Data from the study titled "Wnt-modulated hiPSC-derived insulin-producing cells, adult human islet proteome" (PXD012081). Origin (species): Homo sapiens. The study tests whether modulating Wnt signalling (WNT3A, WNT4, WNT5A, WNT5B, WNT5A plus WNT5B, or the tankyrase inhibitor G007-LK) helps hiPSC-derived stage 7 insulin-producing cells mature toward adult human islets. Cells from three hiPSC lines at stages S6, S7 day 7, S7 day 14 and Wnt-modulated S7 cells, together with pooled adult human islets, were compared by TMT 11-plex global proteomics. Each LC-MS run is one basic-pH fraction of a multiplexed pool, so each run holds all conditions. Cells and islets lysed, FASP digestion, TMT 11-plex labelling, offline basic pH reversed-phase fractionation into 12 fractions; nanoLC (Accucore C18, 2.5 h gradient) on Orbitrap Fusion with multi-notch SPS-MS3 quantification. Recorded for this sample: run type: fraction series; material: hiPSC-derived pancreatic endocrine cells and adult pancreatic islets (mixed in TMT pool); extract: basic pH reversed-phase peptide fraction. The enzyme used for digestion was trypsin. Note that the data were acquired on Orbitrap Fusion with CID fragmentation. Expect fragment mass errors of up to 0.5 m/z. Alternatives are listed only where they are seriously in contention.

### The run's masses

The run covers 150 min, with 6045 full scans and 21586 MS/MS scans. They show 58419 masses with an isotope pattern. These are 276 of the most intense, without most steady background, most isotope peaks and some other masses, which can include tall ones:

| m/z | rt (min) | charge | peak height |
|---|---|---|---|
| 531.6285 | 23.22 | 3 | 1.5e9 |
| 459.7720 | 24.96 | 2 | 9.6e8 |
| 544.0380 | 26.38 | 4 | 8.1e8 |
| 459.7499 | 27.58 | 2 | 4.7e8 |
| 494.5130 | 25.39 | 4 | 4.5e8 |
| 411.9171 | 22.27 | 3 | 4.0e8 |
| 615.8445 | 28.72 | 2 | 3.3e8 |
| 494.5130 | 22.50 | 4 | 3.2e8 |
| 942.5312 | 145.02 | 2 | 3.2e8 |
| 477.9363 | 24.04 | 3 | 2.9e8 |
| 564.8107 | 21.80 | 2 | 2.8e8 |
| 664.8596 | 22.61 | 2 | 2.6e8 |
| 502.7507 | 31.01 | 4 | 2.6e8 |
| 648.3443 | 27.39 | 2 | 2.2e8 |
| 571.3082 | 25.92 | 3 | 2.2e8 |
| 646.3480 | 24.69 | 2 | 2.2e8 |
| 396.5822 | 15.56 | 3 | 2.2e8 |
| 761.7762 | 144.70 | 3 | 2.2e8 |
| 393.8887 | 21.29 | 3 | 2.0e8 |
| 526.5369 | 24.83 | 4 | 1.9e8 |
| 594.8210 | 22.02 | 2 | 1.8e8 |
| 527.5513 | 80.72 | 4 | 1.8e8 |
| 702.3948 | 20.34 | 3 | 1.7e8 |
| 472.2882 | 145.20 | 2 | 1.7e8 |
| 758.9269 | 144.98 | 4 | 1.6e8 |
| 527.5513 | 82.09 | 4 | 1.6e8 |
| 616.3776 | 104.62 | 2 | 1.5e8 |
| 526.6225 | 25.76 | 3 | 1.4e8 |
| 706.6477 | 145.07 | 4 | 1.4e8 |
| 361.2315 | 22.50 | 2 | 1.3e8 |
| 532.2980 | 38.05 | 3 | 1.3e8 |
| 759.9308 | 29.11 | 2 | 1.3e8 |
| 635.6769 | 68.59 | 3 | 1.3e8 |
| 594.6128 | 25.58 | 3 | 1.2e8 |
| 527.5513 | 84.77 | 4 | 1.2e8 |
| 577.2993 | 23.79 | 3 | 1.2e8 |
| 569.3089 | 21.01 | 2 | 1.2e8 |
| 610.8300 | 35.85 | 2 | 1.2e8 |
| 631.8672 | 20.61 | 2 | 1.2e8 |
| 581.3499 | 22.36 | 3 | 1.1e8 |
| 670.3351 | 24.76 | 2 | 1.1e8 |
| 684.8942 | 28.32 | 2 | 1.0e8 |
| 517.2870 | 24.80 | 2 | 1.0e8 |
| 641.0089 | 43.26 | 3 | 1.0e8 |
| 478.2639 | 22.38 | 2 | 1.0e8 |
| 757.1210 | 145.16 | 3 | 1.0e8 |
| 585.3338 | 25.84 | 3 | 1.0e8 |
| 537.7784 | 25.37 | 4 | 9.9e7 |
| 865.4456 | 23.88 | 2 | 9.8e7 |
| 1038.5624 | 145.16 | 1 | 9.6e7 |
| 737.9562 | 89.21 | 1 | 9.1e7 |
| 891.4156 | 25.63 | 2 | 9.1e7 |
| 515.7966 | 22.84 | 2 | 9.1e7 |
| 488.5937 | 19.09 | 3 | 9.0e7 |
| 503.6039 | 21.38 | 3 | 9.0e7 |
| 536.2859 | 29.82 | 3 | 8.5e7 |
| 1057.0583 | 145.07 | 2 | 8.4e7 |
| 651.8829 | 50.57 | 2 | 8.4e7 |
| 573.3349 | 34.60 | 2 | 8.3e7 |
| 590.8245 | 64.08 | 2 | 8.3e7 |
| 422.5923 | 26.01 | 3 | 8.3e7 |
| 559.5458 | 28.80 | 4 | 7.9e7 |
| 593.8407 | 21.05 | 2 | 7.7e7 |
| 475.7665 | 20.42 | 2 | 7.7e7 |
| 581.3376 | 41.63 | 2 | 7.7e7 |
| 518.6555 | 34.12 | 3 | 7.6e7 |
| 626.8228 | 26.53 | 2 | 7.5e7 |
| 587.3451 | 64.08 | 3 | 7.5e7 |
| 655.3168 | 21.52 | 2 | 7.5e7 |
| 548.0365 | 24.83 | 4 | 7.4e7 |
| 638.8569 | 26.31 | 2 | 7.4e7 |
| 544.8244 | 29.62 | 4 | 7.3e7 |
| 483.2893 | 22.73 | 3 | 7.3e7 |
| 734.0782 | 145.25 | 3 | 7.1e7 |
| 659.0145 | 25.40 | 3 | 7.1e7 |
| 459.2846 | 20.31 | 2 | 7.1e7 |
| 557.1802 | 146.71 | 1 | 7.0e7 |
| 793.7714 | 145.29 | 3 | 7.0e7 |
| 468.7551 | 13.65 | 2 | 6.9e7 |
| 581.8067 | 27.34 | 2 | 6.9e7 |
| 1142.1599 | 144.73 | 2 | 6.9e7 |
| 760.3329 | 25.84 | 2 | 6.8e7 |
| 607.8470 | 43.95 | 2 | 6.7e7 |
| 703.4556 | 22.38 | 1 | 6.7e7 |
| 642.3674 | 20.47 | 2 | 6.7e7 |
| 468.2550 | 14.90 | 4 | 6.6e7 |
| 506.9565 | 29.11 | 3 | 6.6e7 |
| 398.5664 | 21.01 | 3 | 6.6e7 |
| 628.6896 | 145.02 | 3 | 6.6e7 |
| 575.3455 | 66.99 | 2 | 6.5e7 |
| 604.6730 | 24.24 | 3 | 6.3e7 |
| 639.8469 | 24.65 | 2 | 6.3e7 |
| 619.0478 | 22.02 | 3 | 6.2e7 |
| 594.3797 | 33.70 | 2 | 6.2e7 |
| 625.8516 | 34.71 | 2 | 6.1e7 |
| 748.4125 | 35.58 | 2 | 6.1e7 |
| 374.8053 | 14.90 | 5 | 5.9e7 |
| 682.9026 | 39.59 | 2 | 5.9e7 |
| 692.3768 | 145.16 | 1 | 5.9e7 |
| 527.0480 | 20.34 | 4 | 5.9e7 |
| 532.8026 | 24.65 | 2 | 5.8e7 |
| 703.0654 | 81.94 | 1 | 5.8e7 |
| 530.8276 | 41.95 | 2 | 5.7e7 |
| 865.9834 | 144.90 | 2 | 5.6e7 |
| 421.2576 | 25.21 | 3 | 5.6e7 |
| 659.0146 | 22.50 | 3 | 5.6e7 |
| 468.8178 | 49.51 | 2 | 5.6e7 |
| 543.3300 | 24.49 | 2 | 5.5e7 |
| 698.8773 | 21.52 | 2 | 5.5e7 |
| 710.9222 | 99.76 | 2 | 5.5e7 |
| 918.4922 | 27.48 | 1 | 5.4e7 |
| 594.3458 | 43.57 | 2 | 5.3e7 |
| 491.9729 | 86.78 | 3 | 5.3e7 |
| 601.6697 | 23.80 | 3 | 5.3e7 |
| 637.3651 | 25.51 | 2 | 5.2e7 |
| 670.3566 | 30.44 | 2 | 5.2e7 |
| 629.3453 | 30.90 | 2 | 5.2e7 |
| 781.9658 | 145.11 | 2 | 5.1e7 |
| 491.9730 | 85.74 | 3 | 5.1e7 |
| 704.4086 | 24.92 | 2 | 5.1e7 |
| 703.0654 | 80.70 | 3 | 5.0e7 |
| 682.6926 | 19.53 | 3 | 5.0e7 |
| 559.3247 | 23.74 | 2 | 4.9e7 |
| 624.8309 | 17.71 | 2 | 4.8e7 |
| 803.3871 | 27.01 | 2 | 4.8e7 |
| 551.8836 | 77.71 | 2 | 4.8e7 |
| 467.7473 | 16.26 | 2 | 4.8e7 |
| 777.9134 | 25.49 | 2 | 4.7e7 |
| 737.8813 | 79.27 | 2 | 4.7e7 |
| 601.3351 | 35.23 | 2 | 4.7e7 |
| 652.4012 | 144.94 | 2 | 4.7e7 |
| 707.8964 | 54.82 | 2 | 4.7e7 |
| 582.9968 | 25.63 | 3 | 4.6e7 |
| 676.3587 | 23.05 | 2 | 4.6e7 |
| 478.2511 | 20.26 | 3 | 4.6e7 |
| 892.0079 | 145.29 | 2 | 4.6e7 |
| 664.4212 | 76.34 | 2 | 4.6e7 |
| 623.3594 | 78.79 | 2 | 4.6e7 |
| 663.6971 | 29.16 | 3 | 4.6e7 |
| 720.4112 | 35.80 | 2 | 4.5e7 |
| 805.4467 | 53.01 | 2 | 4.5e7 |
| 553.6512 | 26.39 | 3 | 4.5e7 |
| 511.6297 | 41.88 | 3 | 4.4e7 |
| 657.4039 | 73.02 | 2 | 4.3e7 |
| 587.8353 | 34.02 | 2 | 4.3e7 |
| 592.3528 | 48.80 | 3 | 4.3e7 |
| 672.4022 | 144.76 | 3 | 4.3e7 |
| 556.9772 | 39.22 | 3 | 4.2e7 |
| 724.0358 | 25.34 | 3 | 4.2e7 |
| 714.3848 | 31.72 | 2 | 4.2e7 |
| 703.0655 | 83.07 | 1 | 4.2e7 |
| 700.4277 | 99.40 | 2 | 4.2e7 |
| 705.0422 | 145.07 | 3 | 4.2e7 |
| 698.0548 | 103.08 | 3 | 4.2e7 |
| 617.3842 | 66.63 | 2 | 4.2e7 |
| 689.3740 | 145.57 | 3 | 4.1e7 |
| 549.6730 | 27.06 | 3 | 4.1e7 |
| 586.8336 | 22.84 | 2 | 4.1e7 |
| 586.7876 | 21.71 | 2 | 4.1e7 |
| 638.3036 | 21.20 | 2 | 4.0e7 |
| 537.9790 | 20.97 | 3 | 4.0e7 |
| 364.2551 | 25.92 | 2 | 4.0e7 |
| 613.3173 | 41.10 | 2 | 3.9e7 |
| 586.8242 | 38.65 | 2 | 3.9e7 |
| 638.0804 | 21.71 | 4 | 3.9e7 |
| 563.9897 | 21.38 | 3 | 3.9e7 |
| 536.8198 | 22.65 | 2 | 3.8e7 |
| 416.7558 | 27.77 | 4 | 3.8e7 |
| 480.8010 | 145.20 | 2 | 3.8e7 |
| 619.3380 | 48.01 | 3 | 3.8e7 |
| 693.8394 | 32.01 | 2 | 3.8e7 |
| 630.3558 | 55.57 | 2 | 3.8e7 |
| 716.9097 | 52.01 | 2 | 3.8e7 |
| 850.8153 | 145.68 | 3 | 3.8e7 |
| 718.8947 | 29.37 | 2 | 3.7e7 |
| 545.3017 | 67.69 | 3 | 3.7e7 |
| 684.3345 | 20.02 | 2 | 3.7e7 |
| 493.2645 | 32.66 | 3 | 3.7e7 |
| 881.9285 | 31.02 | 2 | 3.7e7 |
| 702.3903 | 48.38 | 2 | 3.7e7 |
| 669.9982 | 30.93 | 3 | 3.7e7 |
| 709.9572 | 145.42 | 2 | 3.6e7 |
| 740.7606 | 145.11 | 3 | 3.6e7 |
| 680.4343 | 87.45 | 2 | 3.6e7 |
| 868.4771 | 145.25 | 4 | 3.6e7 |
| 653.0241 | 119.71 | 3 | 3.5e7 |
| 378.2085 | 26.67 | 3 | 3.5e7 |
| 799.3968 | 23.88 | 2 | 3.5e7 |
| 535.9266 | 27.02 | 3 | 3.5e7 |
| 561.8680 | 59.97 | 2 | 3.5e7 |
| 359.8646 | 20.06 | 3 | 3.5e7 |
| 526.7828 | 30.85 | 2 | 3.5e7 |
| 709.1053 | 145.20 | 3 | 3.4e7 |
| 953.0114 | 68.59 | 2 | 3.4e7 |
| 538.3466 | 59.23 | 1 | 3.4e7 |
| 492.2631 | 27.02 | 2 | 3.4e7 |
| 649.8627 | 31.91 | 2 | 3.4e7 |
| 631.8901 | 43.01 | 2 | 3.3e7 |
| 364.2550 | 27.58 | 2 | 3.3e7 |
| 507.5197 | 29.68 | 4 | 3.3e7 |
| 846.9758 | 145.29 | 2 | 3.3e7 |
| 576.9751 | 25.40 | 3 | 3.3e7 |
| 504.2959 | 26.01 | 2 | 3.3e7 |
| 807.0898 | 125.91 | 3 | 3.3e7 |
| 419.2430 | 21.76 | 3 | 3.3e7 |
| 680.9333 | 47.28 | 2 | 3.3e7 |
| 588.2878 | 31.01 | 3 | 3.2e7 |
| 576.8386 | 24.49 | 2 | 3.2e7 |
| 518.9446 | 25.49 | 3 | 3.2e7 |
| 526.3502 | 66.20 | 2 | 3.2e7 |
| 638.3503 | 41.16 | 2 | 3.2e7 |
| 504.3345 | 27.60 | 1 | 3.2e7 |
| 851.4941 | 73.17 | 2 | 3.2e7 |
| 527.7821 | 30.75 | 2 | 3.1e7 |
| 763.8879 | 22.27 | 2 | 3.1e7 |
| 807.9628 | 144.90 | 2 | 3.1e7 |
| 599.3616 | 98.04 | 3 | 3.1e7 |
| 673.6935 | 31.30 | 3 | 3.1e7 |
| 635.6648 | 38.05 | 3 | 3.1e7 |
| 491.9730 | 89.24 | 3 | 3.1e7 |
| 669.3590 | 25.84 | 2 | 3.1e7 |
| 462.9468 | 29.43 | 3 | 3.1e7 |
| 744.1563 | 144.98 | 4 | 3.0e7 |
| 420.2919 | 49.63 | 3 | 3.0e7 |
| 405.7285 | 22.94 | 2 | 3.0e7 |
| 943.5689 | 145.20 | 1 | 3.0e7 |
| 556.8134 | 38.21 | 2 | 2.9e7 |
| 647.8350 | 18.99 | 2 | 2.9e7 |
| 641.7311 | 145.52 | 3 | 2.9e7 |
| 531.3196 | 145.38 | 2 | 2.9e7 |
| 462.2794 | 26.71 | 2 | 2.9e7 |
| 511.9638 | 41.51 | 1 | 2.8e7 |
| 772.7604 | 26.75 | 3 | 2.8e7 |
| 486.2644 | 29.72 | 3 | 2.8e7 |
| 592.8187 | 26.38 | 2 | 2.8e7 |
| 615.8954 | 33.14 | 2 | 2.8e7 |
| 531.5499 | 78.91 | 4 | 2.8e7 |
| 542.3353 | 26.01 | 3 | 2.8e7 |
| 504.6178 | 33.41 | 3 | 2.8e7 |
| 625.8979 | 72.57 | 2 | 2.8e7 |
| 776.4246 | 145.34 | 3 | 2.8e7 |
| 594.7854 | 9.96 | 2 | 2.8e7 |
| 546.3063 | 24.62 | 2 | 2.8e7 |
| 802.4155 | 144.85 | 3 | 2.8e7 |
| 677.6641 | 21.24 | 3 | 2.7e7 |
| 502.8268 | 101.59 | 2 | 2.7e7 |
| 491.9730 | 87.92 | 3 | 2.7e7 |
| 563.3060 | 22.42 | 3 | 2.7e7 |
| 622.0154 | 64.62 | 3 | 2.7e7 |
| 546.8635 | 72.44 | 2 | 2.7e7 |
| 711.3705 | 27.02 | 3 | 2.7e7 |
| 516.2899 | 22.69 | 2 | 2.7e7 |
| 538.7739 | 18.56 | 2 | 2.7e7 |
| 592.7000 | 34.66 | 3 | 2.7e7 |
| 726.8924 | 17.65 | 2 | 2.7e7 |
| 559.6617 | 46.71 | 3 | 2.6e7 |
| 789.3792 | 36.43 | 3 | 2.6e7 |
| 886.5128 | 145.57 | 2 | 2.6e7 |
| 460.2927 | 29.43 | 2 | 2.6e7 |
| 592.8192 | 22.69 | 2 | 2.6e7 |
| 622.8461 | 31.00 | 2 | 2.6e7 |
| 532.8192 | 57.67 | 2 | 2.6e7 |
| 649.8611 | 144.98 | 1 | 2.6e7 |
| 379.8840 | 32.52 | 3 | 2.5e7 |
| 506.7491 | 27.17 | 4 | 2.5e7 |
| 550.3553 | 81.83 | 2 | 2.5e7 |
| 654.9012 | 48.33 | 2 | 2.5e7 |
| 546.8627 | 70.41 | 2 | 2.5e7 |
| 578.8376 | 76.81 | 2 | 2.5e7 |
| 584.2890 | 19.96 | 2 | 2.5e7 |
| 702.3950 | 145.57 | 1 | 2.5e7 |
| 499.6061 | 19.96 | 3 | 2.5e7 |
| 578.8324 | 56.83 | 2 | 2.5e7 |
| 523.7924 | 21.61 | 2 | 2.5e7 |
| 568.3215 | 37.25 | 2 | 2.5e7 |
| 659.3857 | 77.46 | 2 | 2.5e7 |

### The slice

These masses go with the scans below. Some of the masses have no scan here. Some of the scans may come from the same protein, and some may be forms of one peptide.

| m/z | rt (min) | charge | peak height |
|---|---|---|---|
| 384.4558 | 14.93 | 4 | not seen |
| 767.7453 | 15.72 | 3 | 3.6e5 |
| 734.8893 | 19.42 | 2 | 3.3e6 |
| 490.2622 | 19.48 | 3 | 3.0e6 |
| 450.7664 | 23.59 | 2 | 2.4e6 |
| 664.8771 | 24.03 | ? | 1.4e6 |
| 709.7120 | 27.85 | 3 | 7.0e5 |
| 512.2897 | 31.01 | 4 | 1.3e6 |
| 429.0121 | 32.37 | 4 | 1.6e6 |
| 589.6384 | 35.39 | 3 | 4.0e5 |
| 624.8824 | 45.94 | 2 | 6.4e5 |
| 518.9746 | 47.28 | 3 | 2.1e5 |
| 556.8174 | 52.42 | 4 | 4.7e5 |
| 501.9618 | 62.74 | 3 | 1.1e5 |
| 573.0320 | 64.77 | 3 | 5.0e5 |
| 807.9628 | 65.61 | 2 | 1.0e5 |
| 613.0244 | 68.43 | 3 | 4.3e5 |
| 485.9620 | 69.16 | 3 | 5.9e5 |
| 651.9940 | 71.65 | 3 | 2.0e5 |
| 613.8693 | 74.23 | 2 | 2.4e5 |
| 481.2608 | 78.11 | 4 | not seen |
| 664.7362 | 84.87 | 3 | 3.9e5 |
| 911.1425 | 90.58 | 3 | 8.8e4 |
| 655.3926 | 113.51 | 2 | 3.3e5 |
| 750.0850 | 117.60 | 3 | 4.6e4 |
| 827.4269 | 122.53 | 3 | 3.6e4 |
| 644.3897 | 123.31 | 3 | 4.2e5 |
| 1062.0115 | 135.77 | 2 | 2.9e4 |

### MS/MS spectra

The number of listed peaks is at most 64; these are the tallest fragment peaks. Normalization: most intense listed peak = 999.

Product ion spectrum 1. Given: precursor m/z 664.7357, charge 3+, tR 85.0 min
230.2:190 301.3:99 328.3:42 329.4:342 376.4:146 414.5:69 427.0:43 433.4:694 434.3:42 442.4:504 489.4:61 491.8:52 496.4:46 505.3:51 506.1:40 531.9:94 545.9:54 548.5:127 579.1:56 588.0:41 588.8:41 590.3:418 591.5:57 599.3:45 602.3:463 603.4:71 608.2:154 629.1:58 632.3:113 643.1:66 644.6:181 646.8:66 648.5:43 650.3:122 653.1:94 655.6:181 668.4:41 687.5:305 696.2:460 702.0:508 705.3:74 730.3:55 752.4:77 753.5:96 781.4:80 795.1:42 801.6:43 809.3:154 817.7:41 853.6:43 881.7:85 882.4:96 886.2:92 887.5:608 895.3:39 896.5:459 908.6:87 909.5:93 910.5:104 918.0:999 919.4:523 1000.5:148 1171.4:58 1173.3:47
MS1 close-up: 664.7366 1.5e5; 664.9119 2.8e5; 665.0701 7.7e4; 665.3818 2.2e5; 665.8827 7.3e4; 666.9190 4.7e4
Fragment assignments:
- 376.4: y1
- 489.4: y2
- 590.3: y3
- 705.3: y4
- 531.9: y5²⁺
- 632.3: y7²⁺
- 696.2: y8²⁺
- 753.5: y9²⁺
- 853.6: y11²⁺
- 602.3: b4
- 730.3: b5
- 644.6: b8²⁺
- 702.0: b9²⁺
- 752.4: b10²⁺
- 809.3: b11²⁺
- 591.5: y3 M+1
- 603.4: b4 M+1
Candidates:
* (+229.16)-GSLDQSLK(+229.16)DTLK(+229.16) (very strong)
Protein: Nucleoporin NUP188 (NUP188, Q5SRE5)

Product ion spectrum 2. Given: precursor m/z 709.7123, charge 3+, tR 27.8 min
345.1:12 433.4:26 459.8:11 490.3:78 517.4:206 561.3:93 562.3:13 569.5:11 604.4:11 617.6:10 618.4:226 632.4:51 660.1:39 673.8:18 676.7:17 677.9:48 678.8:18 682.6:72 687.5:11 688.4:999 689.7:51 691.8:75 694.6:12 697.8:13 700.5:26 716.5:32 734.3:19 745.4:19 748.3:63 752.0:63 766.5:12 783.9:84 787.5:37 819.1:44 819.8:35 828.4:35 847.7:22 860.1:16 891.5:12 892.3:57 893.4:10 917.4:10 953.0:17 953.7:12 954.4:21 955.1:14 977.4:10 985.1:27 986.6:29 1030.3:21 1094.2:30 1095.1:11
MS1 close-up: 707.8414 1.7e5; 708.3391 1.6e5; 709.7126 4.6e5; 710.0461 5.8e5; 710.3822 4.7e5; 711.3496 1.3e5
Fragment assignments:
- 433.4: y2
- 490.3: y3
- 561.3: y4
- 632.4: y5
- 517.4: b5²⁺
- 618.4: b7²⁺
- 691.8: b8²⁺
- 748.3: b9²⁺
- 783.9: b10²⁺
- 562.3: y4 M+1
Candidates:
* (+229.16)-DSK(+229.16)EDSDM(+15.99)LAAGGK(+229.16) (very strong)
Protein: Reticulon-4 (RTN4, Q9NQC3)

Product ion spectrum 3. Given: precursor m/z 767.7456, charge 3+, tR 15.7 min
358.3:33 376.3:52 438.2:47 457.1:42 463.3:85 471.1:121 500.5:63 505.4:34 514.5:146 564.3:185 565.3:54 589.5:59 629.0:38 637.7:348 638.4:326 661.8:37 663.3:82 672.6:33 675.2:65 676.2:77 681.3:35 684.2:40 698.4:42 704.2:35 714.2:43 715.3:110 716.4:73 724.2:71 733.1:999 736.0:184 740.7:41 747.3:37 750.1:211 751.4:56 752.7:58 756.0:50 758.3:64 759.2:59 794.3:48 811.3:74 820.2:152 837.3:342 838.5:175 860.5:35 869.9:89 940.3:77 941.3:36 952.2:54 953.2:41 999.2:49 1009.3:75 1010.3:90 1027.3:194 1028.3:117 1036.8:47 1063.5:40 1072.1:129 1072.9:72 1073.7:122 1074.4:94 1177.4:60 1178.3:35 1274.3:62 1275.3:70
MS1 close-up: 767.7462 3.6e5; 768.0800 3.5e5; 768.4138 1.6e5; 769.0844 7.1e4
Fragment assignments:
- 463.3: y2
- 564.3: y3
- 663.3: y4
- 750.1: y5
- 837.3: y6
- 1177.4: y9
- 637.7: y10²⁺
- 681.3: y11²⁺
- 715.3: b4
- 940.3: b6
- 471.1: b6²⁺
- 1027.3: b7
- 514.5: b7²⁺
- 675.2: b10²⁺
- 733.1: b11²⁺
- 869.9: b14²⁺
- 1010.3: b7-NH3
- 820.2: b13²⁺ or y6-NH3
- 565.3: y3 M+1
- 838.5: y6 M+1
- 941.3: b6 M+1
- 1028.3: b7 M+1
- 1178.3: y9 M+1
Candidates:
* (+229.16)-SRQNPQSPPQDSSVTSK(+229.16) (very strong)
Protein: Protein deacetylase HDAC6 (HDAC6, Q9UBN7)

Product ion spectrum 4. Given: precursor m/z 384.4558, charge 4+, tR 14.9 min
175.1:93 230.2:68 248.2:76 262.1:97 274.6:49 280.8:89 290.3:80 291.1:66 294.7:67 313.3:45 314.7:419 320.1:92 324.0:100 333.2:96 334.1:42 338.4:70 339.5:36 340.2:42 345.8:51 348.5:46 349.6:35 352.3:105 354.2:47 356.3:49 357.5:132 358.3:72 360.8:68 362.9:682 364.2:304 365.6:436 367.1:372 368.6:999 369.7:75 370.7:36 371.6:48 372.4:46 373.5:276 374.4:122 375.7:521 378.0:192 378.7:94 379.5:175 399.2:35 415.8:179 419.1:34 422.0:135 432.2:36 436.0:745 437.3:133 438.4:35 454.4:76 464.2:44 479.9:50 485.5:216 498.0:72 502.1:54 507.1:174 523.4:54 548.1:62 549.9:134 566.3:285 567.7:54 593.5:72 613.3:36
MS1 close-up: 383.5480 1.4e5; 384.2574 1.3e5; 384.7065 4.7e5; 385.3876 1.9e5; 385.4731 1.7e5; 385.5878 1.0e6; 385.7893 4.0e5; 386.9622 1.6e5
Fragment assignments:
- 175.1: y1
- 290.3: y2
- 437.3: y3
- 566.3: y4
- 333.2: y5²⁺
- 507.1: y8²⁺
- 523.4: b3
- 262.1: b3²⁺
- 379.5: b5²⁺
- 436.0: b6²⁺
- 485.5: b7²⁺
- 549.9: b8²⁺
- 367.1: b8³⁺
- 438.4: y3 M+1
Candidates:
* (+229.16)-GVHPHIVEM(+15.99)DR (strong)
Protein: Isoform 2 of Nebulette (NEBL, O76041-2) (or a close relative)

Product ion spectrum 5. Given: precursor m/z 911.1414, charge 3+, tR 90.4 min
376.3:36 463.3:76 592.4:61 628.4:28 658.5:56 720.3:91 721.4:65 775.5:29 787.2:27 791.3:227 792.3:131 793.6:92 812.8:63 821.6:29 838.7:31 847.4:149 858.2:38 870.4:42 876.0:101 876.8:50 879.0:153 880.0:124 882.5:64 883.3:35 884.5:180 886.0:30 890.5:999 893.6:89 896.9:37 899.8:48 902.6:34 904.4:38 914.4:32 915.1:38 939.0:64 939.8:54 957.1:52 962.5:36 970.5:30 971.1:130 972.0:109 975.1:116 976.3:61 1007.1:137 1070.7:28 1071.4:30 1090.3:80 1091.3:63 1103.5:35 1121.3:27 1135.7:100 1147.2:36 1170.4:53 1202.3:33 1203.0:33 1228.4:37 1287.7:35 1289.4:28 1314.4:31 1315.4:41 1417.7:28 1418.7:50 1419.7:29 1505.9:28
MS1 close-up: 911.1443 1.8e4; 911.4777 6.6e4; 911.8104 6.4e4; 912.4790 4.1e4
Fragment assignments:
- 376.3: y1
- 463.3: y2
- 592.4: y3
- 720.3: y4
- 791.3: y5
- 904.4: y6
- 793.6: y13²⁺
- 858.2: y14²⁺
- 1202.3: y19²⁺
- 628.4: b3
- 775.5: b4
- 1417.7: b10
- 821.6: b12²⁺
- 879.0: b13²⁺
- 914.4: b14²⁺
- 971.1: b15²⁺
- 1070.7: b17²⁺
- 792.3: y5 M+1
Candidates:
* (+229.16)-VWIM(+15.99)QNETGISHDAIAQESK(+229.16) (very strong)
Protein: Zinc finger CCCH domain-containing protein 7A (ZC3H7A, Q8IWR0)

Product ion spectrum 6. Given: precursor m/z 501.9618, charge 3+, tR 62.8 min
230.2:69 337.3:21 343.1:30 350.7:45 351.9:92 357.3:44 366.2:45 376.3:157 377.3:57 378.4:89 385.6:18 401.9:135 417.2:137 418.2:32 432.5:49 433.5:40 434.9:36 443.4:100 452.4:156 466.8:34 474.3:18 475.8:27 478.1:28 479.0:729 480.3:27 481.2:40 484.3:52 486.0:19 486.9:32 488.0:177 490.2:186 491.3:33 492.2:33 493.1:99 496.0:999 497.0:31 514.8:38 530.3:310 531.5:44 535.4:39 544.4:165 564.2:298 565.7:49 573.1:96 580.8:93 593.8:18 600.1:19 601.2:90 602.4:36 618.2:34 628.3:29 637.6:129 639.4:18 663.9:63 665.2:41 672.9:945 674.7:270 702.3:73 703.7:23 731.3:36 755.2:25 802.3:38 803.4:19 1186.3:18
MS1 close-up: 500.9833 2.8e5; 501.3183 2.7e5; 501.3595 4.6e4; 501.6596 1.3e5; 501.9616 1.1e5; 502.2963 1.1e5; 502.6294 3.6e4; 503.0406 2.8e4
Fragment assignments:
- 417.2: y3
- 530.3: y4
- 601.2: y5
- 702.3: y6
- 351.9: y6²⁺
- 618.2: b4
- 731.3: b5
- 802.3: b6
- 401.9: b6²⁺
- 452.4: b7²⁺
- 488.0: b8²⁺
- 544.4: b9²⁺
- 378.4: y7-H2O²⁺
- 443.4: b7-H2O²⁺
- 479.0: b8-H2O²⁺
- 535.4: b9-H2O²⁺
- 376.3: a2
- 496.0: prec-H2O³⁺
- 418.2: y3 M+1
- 531.5: y4 M+1
- 602.4: y5 M+1
- 803.4: b6 M+1
Candidates:
* (+229.16)-SSLTLATAINQR (very strong)
Protein: E3 ubiquitin-protein ligase RNF213 (RNF213, Q63HN8)

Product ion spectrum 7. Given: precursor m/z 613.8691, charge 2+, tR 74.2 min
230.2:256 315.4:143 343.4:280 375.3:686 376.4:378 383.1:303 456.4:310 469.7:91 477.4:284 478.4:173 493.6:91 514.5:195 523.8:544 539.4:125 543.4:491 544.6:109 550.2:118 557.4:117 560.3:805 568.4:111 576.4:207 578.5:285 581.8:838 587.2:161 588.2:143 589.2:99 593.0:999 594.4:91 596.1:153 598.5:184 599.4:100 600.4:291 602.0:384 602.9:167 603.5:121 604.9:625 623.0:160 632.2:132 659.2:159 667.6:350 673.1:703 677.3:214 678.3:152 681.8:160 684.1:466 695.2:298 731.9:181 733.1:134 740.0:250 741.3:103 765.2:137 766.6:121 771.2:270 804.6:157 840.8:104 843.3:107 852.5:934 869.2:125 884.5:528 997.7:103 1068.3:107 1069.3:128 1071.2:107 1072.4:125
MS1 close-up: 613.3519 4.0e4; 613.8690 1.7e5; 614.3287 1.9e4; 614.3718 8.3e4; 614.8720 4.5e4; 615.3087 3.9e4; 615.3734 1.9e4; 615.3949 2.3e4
Fragment assignments:
- 375.3: y3
- 587.2: y5
- 684.1: y6
- 771.2: y7
- 884.5: y8
- 343.4: b1
- 456.4: b2
- 543.4: b3
- 852.5: b6
- 315.4: a1
- 604.9: prec-H2O²⁺
Candidates:
* (+229.16)-ILSPPDISR (very strong)
Protein: E3 ubiquitin-protein ligase RNF213 (RNF213, Q63HN8)

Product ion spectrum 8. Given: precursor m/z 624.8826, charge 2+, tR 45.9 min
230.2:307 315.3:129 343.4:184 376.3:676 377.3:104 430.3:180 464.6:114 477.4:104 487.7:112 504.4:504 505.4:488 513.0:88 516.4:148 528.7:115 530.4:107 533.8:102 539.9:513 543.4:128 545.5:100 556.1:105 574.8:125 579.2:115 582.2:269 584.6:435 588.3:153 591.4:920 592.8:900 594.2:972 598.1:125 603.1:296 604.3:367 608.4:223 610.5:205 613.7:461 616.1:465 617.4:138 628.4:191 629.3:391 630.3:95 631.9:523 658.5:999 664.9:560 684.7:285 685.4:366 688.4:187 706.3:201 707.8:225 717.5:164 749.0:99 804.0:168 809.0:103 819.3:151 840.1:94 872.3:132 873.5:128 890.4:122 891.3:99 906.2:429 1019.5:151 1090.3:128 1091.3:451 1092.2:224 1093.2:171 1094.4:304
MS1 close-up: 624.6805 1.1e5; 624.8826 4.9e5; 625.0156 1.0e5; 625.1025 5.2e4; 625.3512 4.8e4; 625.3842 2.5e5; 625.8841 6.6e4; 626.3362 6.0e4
Fragment assignments:
- 376.3: y1
- 477.4: y2
- 591.4: y3
- 706.3: y4
- 819.3: y5
- 343.4: b1
- 430.3: b2
- 543.4: b3
- 658.5: b4
- 688.4: y4-H2O
- 315.3: a1
- 616.1: prec-H2O²⁺
- 377.3: y1 M+1
Candidates:
* (+229.16)-LSLDNTK(+229.16) (very strong)
Protein: Reticulon-4 (RTN4, Q9NQC3)

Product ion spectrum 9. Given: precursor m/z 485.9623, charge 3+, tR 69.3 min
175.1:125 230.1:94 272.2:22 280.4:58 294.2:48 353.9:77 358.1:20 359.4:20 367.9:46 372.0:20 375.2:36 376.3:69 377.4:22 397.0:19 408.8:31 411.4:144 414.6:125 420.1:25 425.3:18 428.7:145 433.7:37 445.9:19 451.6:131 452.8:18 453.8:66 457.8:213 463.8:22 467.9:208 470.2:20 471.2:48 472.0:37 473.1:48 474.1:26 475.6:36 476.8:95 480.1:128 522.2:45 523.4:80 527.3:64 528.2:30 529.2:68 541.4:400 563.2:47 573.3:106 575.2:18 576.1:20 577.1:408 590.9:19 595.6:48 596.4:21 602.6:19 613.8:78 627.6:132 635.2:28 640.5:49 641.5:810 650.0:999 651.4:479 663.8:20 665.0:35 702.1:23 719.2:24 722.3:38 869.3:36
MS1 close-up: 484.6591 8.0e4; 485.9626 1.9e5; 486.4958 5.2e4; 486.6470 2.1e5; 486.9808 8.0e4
Fragment assignments:
- 175.1: y1
- 375.2: y3
- 522.2: y4
- 635.2: y5
- 722.3: y6
- 411.4: b3²⁺
- 467.9: b4²⁺
- 541.4: b5²⁺
- 577.1: b6²⁺
- 641.5: b7²⁺
- 480.1: prec-H2O³⁺
Candidates:
* (+229.16)-K(+229.16)FSLFAER (very strong)
Protein: Integrin alpha-6 (ITGA6, P23229)

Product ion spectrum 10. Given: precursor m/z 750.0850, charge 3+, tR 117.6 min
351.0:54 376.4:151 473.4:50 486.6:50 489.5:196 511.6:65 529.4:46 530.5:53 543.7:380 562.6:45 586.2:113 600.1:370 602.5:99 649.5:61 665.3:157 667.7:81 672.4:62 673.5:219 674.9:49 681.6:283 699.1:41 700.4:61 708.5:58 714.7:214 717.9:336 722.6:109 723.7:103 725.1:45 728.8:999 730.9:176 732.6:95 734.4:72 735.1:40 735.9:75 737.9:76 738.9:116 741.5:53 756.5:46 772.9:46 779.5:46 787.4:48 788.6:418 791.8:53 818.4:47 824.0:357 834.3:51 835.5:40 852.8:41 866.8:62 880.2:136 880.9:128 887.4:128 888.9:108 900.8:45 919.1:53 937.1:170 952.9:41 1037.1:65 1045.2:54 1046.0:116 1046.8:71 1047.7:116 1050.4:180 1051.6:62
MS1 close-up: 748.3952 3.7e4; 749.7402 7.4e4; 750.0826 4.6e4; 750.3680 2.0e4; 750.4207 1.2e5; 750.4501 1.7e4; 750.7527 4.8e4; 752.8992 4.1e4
Fragment assignments:
- 376.4: y1
- 489.5: y2
- 602.5: y3
- 673.5: y4
- 888.9: y13²⁺
- 543.7: b7²⁺
- 600.1: b8²⁺
- 681.6: b9²⁺
- 730.9: b10²⁺
- 824.0: b12²⁺
- 788.6: y5 or b11²⁺
Candidates:
* (+229.16)-EIM(+15.99)SQHNIYVDALLK(+229.16) (very strong)
Protein: Syndetin (VPS50, Q96JG6)

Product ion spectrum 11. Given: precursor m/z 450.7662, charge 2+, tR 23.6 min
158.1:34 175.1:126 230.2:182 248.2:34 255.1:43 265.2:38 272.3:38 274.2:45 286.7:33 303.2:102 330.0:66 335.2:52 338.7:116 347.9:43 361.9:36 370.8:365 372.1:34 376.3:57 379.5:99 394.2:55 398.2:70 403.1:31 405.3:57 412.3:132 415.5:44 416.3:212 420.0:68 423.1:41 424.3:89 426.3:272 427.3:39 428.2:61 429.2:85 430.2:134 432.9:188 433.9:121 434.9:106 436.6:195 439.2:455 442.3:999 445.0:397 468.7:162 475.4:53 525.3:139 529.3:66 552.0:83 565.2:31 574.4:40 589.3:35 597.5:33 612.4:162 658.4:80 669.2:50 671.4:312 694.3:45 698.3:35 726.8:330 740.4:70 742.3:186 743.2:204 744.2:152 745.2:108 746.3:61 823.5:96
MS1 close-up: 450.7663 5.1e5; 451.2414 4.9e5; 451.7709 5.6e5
Fragment assignments: nothing assigned
Candidates: no reliable match

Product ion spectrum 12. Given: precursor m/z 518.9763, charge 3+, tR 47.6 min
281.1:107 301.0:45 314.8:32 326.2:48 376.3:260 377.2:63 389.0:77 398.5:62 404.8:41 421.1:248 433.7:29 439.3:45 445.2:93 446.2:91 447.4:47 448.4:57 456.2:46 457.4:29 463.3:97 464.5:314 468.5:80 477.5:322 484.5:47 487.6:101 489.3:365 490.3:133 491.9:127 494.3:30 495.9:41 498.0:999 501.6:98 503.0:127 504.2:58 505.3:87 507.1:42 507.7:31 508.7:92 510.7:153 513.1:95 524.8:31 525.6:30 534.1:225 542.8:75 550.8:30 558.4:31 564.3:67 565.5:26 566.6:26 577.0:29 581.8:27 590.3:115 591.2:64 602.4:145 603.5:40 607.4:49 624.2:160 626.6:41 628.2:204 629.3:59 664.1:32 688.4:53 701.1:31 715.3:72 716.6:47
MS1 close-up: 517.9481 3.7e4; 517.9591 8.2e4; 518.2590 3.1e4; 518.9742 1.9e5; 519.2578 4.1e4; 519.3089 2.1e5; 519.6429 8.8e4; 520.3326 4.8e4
Fragment assignments:
- 376.3: y1
- 489.3: y2
- 602.4: y3
- 464.5: y6²⁺
- 628.2: b3
- 421.1: b5²⁺
- 477.5: b6²⁺
- 534.1: b7²⁺
- 463.3: a2
- 590.3: b8²⁺ or y8²⁺
- 513.1: prec-H2O³⁺
- 490.3: y2 M+1
- 603.5: y3 M+1
- 629.3: b3 M+1
Candidates:
* (+229.16)-M(+15.99)NHPDLLIK(+229.16) (strong)
Protein: Terminal uridylyltransferase 4 (TUT4, Q5TAX3)

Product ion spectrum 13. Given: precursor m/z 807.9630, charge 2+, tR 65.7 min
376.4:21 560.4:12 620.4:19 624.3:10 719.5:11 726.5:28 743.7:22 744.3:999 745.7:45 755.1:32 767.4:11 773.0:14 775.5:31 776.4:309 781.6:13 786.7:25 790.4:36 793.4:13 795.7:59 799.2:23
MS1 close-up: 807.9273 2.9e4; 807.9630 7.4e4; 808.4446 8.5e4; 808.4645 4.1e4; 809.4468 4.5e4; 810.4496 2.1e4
Fragment assignments:
- 376.4: y1
- 793.4: b5
- 775.5: b5-H2O
Candidates:
* (+229.16)-YTVTVEGM(+15.99)IK(+229.16) (weak)
Protein: TGF-beta receptor type-1 (TGFBR1, P36897), if the peptide is right

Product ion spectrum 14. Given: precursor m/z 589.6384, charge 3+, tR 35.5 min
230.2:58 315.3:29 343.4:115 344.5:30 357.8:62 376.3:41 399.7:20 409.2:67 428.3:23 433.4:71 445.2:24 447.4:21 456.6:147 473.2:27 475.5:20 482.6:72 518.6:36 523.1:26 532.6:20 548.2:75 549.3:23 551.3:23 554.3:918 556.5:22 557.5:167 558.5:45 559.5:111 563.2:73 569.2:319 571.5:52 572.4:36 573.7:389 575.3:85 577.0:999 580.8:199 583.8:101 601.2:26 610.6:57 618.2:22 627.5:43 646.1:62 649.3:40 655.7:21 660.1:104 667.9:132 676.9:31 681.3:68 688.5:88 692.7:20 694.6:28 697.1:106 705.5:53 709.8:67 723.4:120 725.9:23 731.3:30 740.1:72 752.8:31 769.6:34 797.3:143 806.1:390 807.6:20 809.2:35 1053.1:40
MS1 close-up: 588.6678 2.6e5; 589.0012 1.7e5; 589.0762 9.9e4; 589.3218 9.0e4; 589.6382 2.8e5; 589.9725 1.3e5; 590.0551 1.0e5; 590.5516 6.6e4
Fragment assignments:
- 548.2: y4
- 649.3: y5
- 705.5: y11²⁺
- 445.2: b2
- 559.5: b7²⁺
- 610.6: b8²⁺
- 660.1: b9²⁺
- 740.1: b10²⁺
- 797.3: b11²⁺
- 583.8: prec-H2O³⁺
- 549.3: y4 M+1
Candidates:
* (+229.16)-QSLRPFC(+57.02)TVC(+57.02)NR (strong)
Protein: Cip1-interacting zinc finger protein (CIZ1, Q9ULV3)

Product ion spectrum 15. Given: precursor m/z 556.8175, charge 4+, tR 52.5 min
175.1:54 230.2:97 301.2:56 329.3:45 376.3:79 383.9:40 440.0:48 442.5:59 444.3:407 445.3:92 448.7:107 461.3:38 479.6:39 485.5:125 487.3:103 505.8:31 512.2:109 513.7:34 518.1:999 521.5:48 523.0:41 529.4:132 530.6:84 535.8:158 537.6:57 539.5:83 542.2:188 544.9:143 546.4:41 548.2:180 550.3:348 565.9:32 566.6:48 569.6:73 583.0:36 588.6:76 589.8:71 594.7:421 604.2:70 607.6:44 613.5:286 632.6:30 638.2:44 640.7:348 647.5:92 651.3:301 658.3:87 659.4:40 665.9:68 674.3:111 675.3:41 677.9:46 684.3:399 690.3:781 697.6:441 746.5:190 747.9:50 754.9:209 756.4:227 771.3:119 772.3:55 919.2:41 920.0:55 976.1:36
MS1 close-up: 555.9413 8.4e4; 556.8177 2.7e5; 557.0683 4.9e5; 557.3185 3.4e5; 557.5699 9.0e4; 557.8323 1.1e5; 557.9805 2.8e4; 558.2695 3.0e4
Fragment assignments:
- 175.1: y1
- 529.4: y5
- 658.3: y6
- 771.3: y7
- 697.6: y10²⁺
- 518.1: y11³⁺
- 329.3: b1
- 444.3: b2
- 674.3: b4
- 485.5: b8³⁺
- 613.5: b12³⁺
- 976.1: b13²⁺
- 651.3: b13³⁺
- 684.3: b14³⁺
- 301.2: a1
- 512.2: y5-NH3 or y11-NH3³⁺
- 594.7: y13³⁺ or b6²⁺
- 445.3: b2 M+1
- 659.4: y6 M+1
- 675.3: b4 M+1
- 772.3: y7 M+1
Candidates:
* (+229.16)-VDDDRK(+229.16)HEIEAAIVR (very strong)
Protein: Cullin-3 (CUL3, Q13618)

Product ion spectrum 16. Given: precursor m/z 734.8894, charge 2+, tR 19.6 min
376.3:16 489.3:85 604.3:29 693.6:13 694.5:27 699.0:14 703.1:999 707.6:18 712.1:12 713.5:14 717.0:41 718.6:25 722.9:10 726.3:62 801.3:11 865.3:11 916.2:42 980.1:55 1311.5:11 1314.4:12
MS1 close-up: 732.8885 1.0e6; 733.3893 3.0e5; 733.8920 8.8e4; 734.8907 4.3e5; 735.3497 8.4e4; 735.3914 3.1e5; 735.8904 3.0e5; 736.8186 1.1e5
Fragment assignments:
- 489.3: y2
- 980.1: b7
Candidates:
* (+229.16)-SSAENM(+15.99)DLK(+229.16) (strong)
Protein: Reticulon-4 (RTN4, Q9NQC3)

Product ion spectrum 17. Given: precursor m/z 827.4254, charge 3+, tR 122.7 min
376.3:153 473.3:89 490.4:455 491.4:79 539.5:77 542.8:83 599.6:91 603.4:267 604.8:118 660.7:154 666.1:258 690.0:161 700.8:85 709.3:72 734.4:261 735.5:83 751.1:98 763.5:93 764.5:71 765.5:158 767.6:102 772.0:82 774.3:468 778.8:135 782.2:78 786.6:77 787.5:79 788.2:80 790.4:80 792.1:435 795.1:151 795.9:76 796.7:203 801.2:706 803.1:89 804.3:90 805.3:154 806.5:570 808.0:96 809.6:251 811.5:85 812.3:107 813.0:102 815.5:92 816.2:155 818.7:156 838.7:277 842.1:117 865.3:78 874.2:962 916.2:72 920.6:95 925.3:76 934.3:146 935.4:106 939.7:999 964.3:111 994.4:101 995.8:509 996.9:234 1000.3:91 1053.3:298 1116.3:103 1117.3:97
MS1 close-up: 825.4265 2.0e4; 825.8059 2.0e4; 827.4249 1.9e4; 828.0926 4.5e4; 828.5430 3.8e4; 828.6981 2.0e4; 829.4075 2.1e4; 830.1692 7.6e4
Fragment assignments:
- 376.3: y1
- 490.4: y2
- 603.4: y3
- 734.4: y4
- 805.3: y5
- 816.2: y12²⁺
- 916.2: y14²⁺
- 763.5: b5
- 542.8: b8²⁺
- 666.1: b10²⁺
- 709.3: b11²⁺
- 774.3: b12²⁺
- 838.7: b13²⁺
- 874.2: b14²⁺
- 939.7: b15²⁺
- 995.8: b16²⁺
- 1053.3: b17²⁺
- 787.5: y5-H2O
- 491.4: y2 M+1
- 735.5: y4 M+1
Candidates:
* (+229.16)-LIHGLSM(+15.99)SMDSEEAMINK(+229.16) (moderate)
* (+229.16)-LIHGLSMSM(+15.99)DSEEAMINK(+229.16) (very weak)
Too few site-determining ions to place the modification firmly.
Protein: Cullin-2 (CUL2, Q13617)

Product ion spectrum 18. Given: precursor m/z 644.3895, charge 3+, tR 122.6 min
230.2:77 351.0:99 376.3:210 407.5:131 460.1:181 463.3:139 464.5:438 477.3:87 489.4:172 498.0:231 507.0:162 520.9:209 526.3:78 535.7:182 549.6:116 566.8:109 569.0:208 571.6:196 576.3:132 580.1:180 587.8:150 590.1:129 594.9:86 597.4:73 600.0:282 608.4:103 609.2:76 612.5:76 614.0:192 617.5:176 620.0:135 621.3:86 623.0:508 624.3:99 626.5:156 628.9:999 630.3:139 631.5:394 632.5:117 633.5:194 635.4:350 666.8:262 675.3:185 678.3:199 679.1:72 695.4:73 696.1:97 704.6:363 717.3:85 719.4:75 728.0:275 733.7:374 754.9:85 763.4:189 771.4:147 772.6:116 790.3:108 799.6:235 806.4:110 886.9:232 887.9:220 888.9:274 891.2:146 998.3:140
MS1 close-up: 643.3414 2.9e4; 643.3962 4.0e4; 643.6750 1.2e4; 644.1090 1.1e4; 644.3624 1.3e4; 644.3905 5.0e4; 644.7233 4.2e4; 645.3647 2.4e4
Fragment assignments:
- 477.3: y4
- 576.3: y5
- 675.3: y6
- 790.3: y7
- 891.2: y8
- 351.0: b2²⁺
- 407.5: b3²⁺
- 464.5: b4²⁺
- 520.9: b5²⁺
- 571.6: b6²⁺
- 628.9: b7²⁺
- 728.0: b9²⁺
- 763.4: b10²⁺
- 460.1: y4-NH3
Candidates:
* (+229.16)-K(+229.16)ILNITDVVAAC(+57.02)R (very strong)
Protein: Nipped-B-like protein (NIPBL, Q6KC79)

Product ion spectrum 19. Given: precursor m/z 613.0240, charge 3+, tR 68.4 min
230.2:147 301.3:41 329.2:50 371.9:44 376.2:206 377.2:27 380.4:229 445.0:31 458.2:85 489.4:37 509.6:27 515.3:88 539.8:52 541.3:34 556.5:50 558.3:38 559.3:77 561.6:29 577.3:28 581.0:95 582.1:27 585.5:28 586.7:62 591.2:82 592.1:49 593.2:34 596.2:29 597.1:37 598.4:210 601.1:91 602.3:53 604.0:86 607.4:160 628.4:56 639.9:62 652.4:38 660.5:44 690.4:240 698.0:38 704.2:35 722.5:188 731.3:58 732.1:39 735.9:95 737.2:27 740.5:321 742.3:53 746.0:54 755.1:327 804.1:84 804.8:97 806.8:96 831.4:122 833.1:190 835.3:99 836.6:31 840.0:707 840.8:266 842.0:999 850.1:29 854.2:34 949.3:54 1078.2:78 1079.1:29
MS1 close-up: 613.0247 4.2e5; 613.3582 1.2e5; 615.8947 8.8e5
Fragment assignments:
- 376.2: y1
- 380.4: y4²⁺
- 445.0: y5²⁺
- 558.3: y7²⁺
- 639.9: y8²⁺
- 690.4: y9²⁺
- 755.1: y10²⁺
- 329.2: b1
- 458.2: b2
- 559.3: b3
- 835.3: b5
- 539.8: b7²⁺
- 515.3: y2-NH3
- 628.4: y3-NH3
- 541.3: b3-H2O
- 301.3: a1
- 722.5: b4 or b10-H2O²⁺
- 607.4: prec-H2O³⁺
- 377.2: y1 M+1
Candidates:
* (+229.16)-VETYLNENLRK(+229.16) (very strong)
Protein: Structural maintenance of chromosomes protein 3 (SMC3, Q9UQE7)

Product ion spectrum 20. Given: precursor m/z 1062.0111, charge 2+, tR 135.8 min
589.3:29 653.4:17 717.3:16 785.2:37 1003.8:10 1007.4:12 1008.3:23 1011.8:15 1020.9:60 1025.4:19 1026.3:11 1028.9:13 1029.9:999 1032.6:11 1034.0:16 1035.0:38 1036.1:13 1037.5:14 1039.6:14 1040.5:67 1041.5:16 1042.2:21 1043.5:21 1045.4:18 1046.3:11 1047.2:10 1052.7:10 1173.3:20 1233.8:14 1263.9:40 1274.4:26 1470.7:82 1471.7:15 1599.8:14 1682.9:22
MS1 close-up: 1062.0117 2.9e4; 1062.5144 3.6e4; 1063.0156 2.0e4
Fragment assignments:
- 785.2: y7
- 1042.2: y9
- 1173.3: y10
- 1274.4: y11
- 1470.7: y13
- 1471.7: y13 M+1
Candidates:
* (+229.16)-FM(+15.99)EPVTMQESGTFAFR (strong)
Protein: Plexin-B2 (PLXNB2, O15031)

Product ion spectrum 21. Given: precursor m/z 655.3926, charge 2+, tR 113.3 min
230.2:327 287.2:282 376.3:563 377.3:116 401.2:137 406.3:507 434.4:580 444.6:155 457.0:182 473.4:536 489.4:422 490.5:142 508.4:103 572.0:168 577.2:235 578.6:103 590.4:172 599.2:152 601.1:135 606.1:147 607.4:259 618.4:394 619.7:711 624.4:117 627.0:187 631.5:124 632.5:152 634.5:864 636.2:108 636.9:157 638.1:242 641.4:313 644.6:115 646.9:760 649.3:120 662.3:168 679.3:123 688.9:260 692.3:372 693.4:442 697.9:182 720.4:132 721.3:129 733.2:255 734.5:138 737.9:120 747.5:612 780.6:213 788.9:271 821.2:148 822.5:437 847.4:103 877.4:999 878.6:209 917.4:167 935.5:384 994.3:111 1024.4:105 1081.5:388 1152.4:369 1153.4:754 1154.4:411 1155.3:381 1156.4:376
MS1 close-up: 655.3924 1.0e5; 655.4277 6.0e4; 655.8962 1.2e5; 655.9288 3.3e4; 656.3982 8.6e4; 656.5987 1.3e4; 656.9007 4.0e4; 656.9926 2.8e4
Fragment assignments:
- 376.3: y1
- 489.4: y2
- 618.4: y3
- 733.2: y4
- 577.2: b3
- 692.3: b4
- 377.3: y1 M+1
- 490.5: y2 M+1
Candidates:
* (+229.16)-SFLDELK(+229.16) (strong)
Protein: Condensin-2 complex subunit G2 (NCAPG2, Q86XI2)

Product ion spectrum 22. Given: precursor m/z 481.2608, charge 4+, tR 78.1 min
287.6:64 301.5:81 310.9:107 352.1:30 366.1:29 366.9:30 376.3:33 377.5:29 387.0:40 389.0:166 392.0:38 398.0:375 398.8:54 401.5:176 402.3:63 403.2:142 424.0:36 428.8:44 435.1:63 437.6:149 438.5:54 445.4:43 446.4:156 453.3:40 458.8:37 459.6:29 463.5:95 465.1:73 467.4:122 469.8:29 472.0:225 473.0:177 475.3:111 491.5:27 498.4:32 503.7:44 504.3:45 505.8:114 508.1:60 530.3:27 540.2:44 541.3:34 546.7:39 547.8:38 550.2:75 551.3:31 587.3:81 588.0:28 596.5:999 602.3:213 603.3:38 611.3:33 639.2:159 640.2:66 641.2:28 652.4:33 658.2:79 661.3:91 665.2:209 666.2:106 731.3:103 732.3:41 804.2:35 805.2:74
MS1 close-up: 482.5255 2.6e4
Fragment assignments:
- 530.3: y4
- 587.3: y5
- 596.5: y10²⁺
- 398.0: y10³⁺
- 661.3: y11²⁺
- 602.3: b2
- 731.3: b3
- 603.3: b2 M+1
- 732.3: b3 M+1
Candidates:
* (+229.16)-WWEPVRHDGELLR (strong)
Protein: Chromodomain-helicase-DNA-binding protein 8 (CHD8, Q9HCK8)

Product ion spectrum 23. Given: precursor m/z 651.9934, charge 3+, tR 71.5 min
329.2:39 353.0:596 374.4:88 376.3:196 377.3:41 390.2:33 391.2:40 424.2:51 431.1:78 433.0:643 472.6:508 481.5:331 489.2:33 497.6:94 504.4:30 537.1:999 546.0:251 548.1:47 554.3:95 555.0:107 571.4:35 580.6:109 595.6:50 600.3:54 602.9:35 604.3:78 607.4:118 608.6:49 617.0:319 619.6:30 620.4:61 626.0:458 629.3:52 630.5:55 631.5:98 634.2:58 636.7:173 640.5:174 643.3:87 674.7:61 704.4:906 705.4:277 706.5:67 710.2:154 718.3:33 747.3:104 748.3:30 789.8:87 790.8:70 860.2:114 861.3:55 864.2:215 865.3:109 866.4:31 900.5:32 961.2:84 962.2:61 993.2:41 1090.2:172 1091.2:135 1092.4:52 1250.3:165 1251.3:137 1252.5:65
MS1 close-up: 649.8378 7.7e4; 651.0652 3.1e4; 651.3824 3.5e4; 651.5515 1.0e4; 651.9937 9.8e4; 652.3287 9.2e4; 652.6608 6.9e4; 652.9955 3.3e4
Fragment assignments:
- 376.3: y1
- 607.4: y3
- 704.4: y4
- 353.0: y4²⁺
- 864.2: y5
- 433.0: y5²⁺
- 993.2: y6
- 497.6: y6²⁺
- 604.3: y8²⁺
- 390.2: b1
- 600.3: b3
- 747.3: b4
- 860.2: b5
- 961.2: b6
- 481.5: b6²⁺
- 1090.2: b7
- 546.0: b7²⁺
- 1250.3: b8
- 626.0: b8²⁺
- 710.2: b10²⁺
- 789.8: b11²⁺
- 617.0: b8-H2O²⁺
- 377.3: y1 M+1
- 705.4: y4 M+1
- 748.3: b4 M+1
- 861.3: b5 M+1
- 865.3: y5 M+1
- 962.2: b6 M+1
- 1091.2: b7 M+1
- 1251.3: b8 M+1
Candidates:
* (+229.16)-C(+57.02)PLM(+15.99)LTEC(+57.02)PAC(+57.02)K(+229.16) (very strong)
Protein: TNF receptor-associated factor 2 (TRAF2, Q12933)

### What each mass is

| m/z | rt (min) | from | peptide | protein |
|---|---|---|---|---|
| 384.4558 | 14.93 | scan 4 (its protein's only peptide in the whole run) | (+229.16)-GVHPHIVEM(+15.99)DR | NEBL (or a close relative) (rests on one peptide) |
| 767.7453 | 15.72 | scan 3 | (+229.16)-SRQNPQSPPQDSSVTSK(+229.16) | HDAC6 |
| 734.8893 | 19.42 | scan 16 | (+229.16)-SSAENM(+15.99)DLK(+229.16) | RTN4 |
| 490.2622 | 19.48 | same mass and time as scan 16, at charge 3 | (+229.16)-SSAENM(+15.99)DLK(+229.16) | RTN4 |
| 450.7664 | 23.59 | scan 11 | no label | - |
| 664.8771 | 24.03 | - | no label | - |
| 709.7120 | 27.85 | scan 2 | (+229.16)-DSK(+229.16)EDSDM(+15.99)LAAGGK(+229.16) | RTN4 |
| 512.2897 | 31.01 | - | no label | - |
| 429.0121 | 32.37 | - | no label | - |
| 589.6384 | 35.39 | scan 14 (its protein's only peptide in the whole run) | (+229.16)-QSLRPFC(+57.02)TVC(+57.02)NR | CIZ1 (rests on one peptide) |
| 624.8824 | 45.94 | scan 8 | (+229.16)-LSLDNTK(+229.16) | RTN4 |
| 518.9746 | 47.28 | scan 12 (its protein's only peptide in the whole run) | (+229.16)-M(+15.99)NHPDLLIK(+229.16) | TUT4 (rests on one peptide) |
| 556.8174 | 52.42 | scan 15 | (+229.16)-VDDDRK(+229.16)HEIEAAIVR | CUL3 |
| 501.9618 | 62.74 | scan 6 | (+229.16)-SSLTLATAINQR | RNF213 |
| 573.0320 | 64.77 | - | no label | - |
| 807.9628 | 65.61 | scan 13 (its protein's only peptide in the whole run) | (+229.16)-YTVTVEGM(+15.99)IK(+229.16) (uncertain) | TGFBR1, if the peptide is right (rests on one peptide) |
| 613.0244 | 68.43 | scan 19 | (+229.16)-VETYLNENLRK(+229.16) | SMC3 |
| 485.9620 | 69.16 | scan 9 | (+229.16)-K(+229.16)FSLFAER | ITGA6 |
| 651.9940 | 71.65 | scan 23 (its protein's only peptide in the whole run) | (+229.16)-C(+57.02)PLM(+15.99)LTEC(+57.02)PAC(+57.02)K(+229.16) | TRAF2 (rests on one peptide) |
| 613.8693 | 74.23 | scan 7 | (+229.16)-ILSPPDISR | RNF213 |
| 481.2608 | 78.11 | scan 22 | (+229.16)-WWEPVRHDGELLR | CHD8 |
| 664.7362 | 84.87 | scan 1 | (+229.16)-GSLDQSLK(+229.16)DTLK(+229.16) | NUP188 |
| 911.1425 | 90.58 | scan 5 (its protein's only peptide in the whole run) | (+229.16)-VWIM(+15.99)QNETGISHDAIAQESK(+229.16) | ZC3H7A (rests on one peptide) |
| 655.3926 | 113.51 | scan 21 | (+229.16)-SFLDELK(+229.16) | NCAPG2 |
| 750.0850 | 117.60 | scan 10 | (+229.16)-EIM(+15.99)SQHNIYVDALLK(+229.16) | VPS50 |
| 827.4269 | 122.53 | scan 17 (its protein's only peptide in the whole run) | (+229.16)-LIHGLSM(+15.99)SMDSEEAMINK(+229.16) (site uncertain) | CUL2 (rests on one peptide) |
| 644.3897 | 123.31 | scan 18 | (+229.16)-K(+229.16)ILNITDVVAAC(+57.02)R | NIPBL |
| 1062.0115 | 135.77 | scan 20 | (+229.16)-FM(+15.99)EPVTMQESGTFAFR | PLXNB2 |

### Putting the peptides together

- Scans 2, 8 and 16: 3 peptides of Reticulon-4 (RTN4, Q9NQC3). These scans cover residues 202-210, 398-411 and 805-811 of its 1192 residues.
- Scans 6 and 7: 2 peptides of E3 ubiquitin-protein ligase RNF213 (RNF213, Q63HN8). These scans cover residues 1532-1543 and 4409-4417 of its 5207 residues.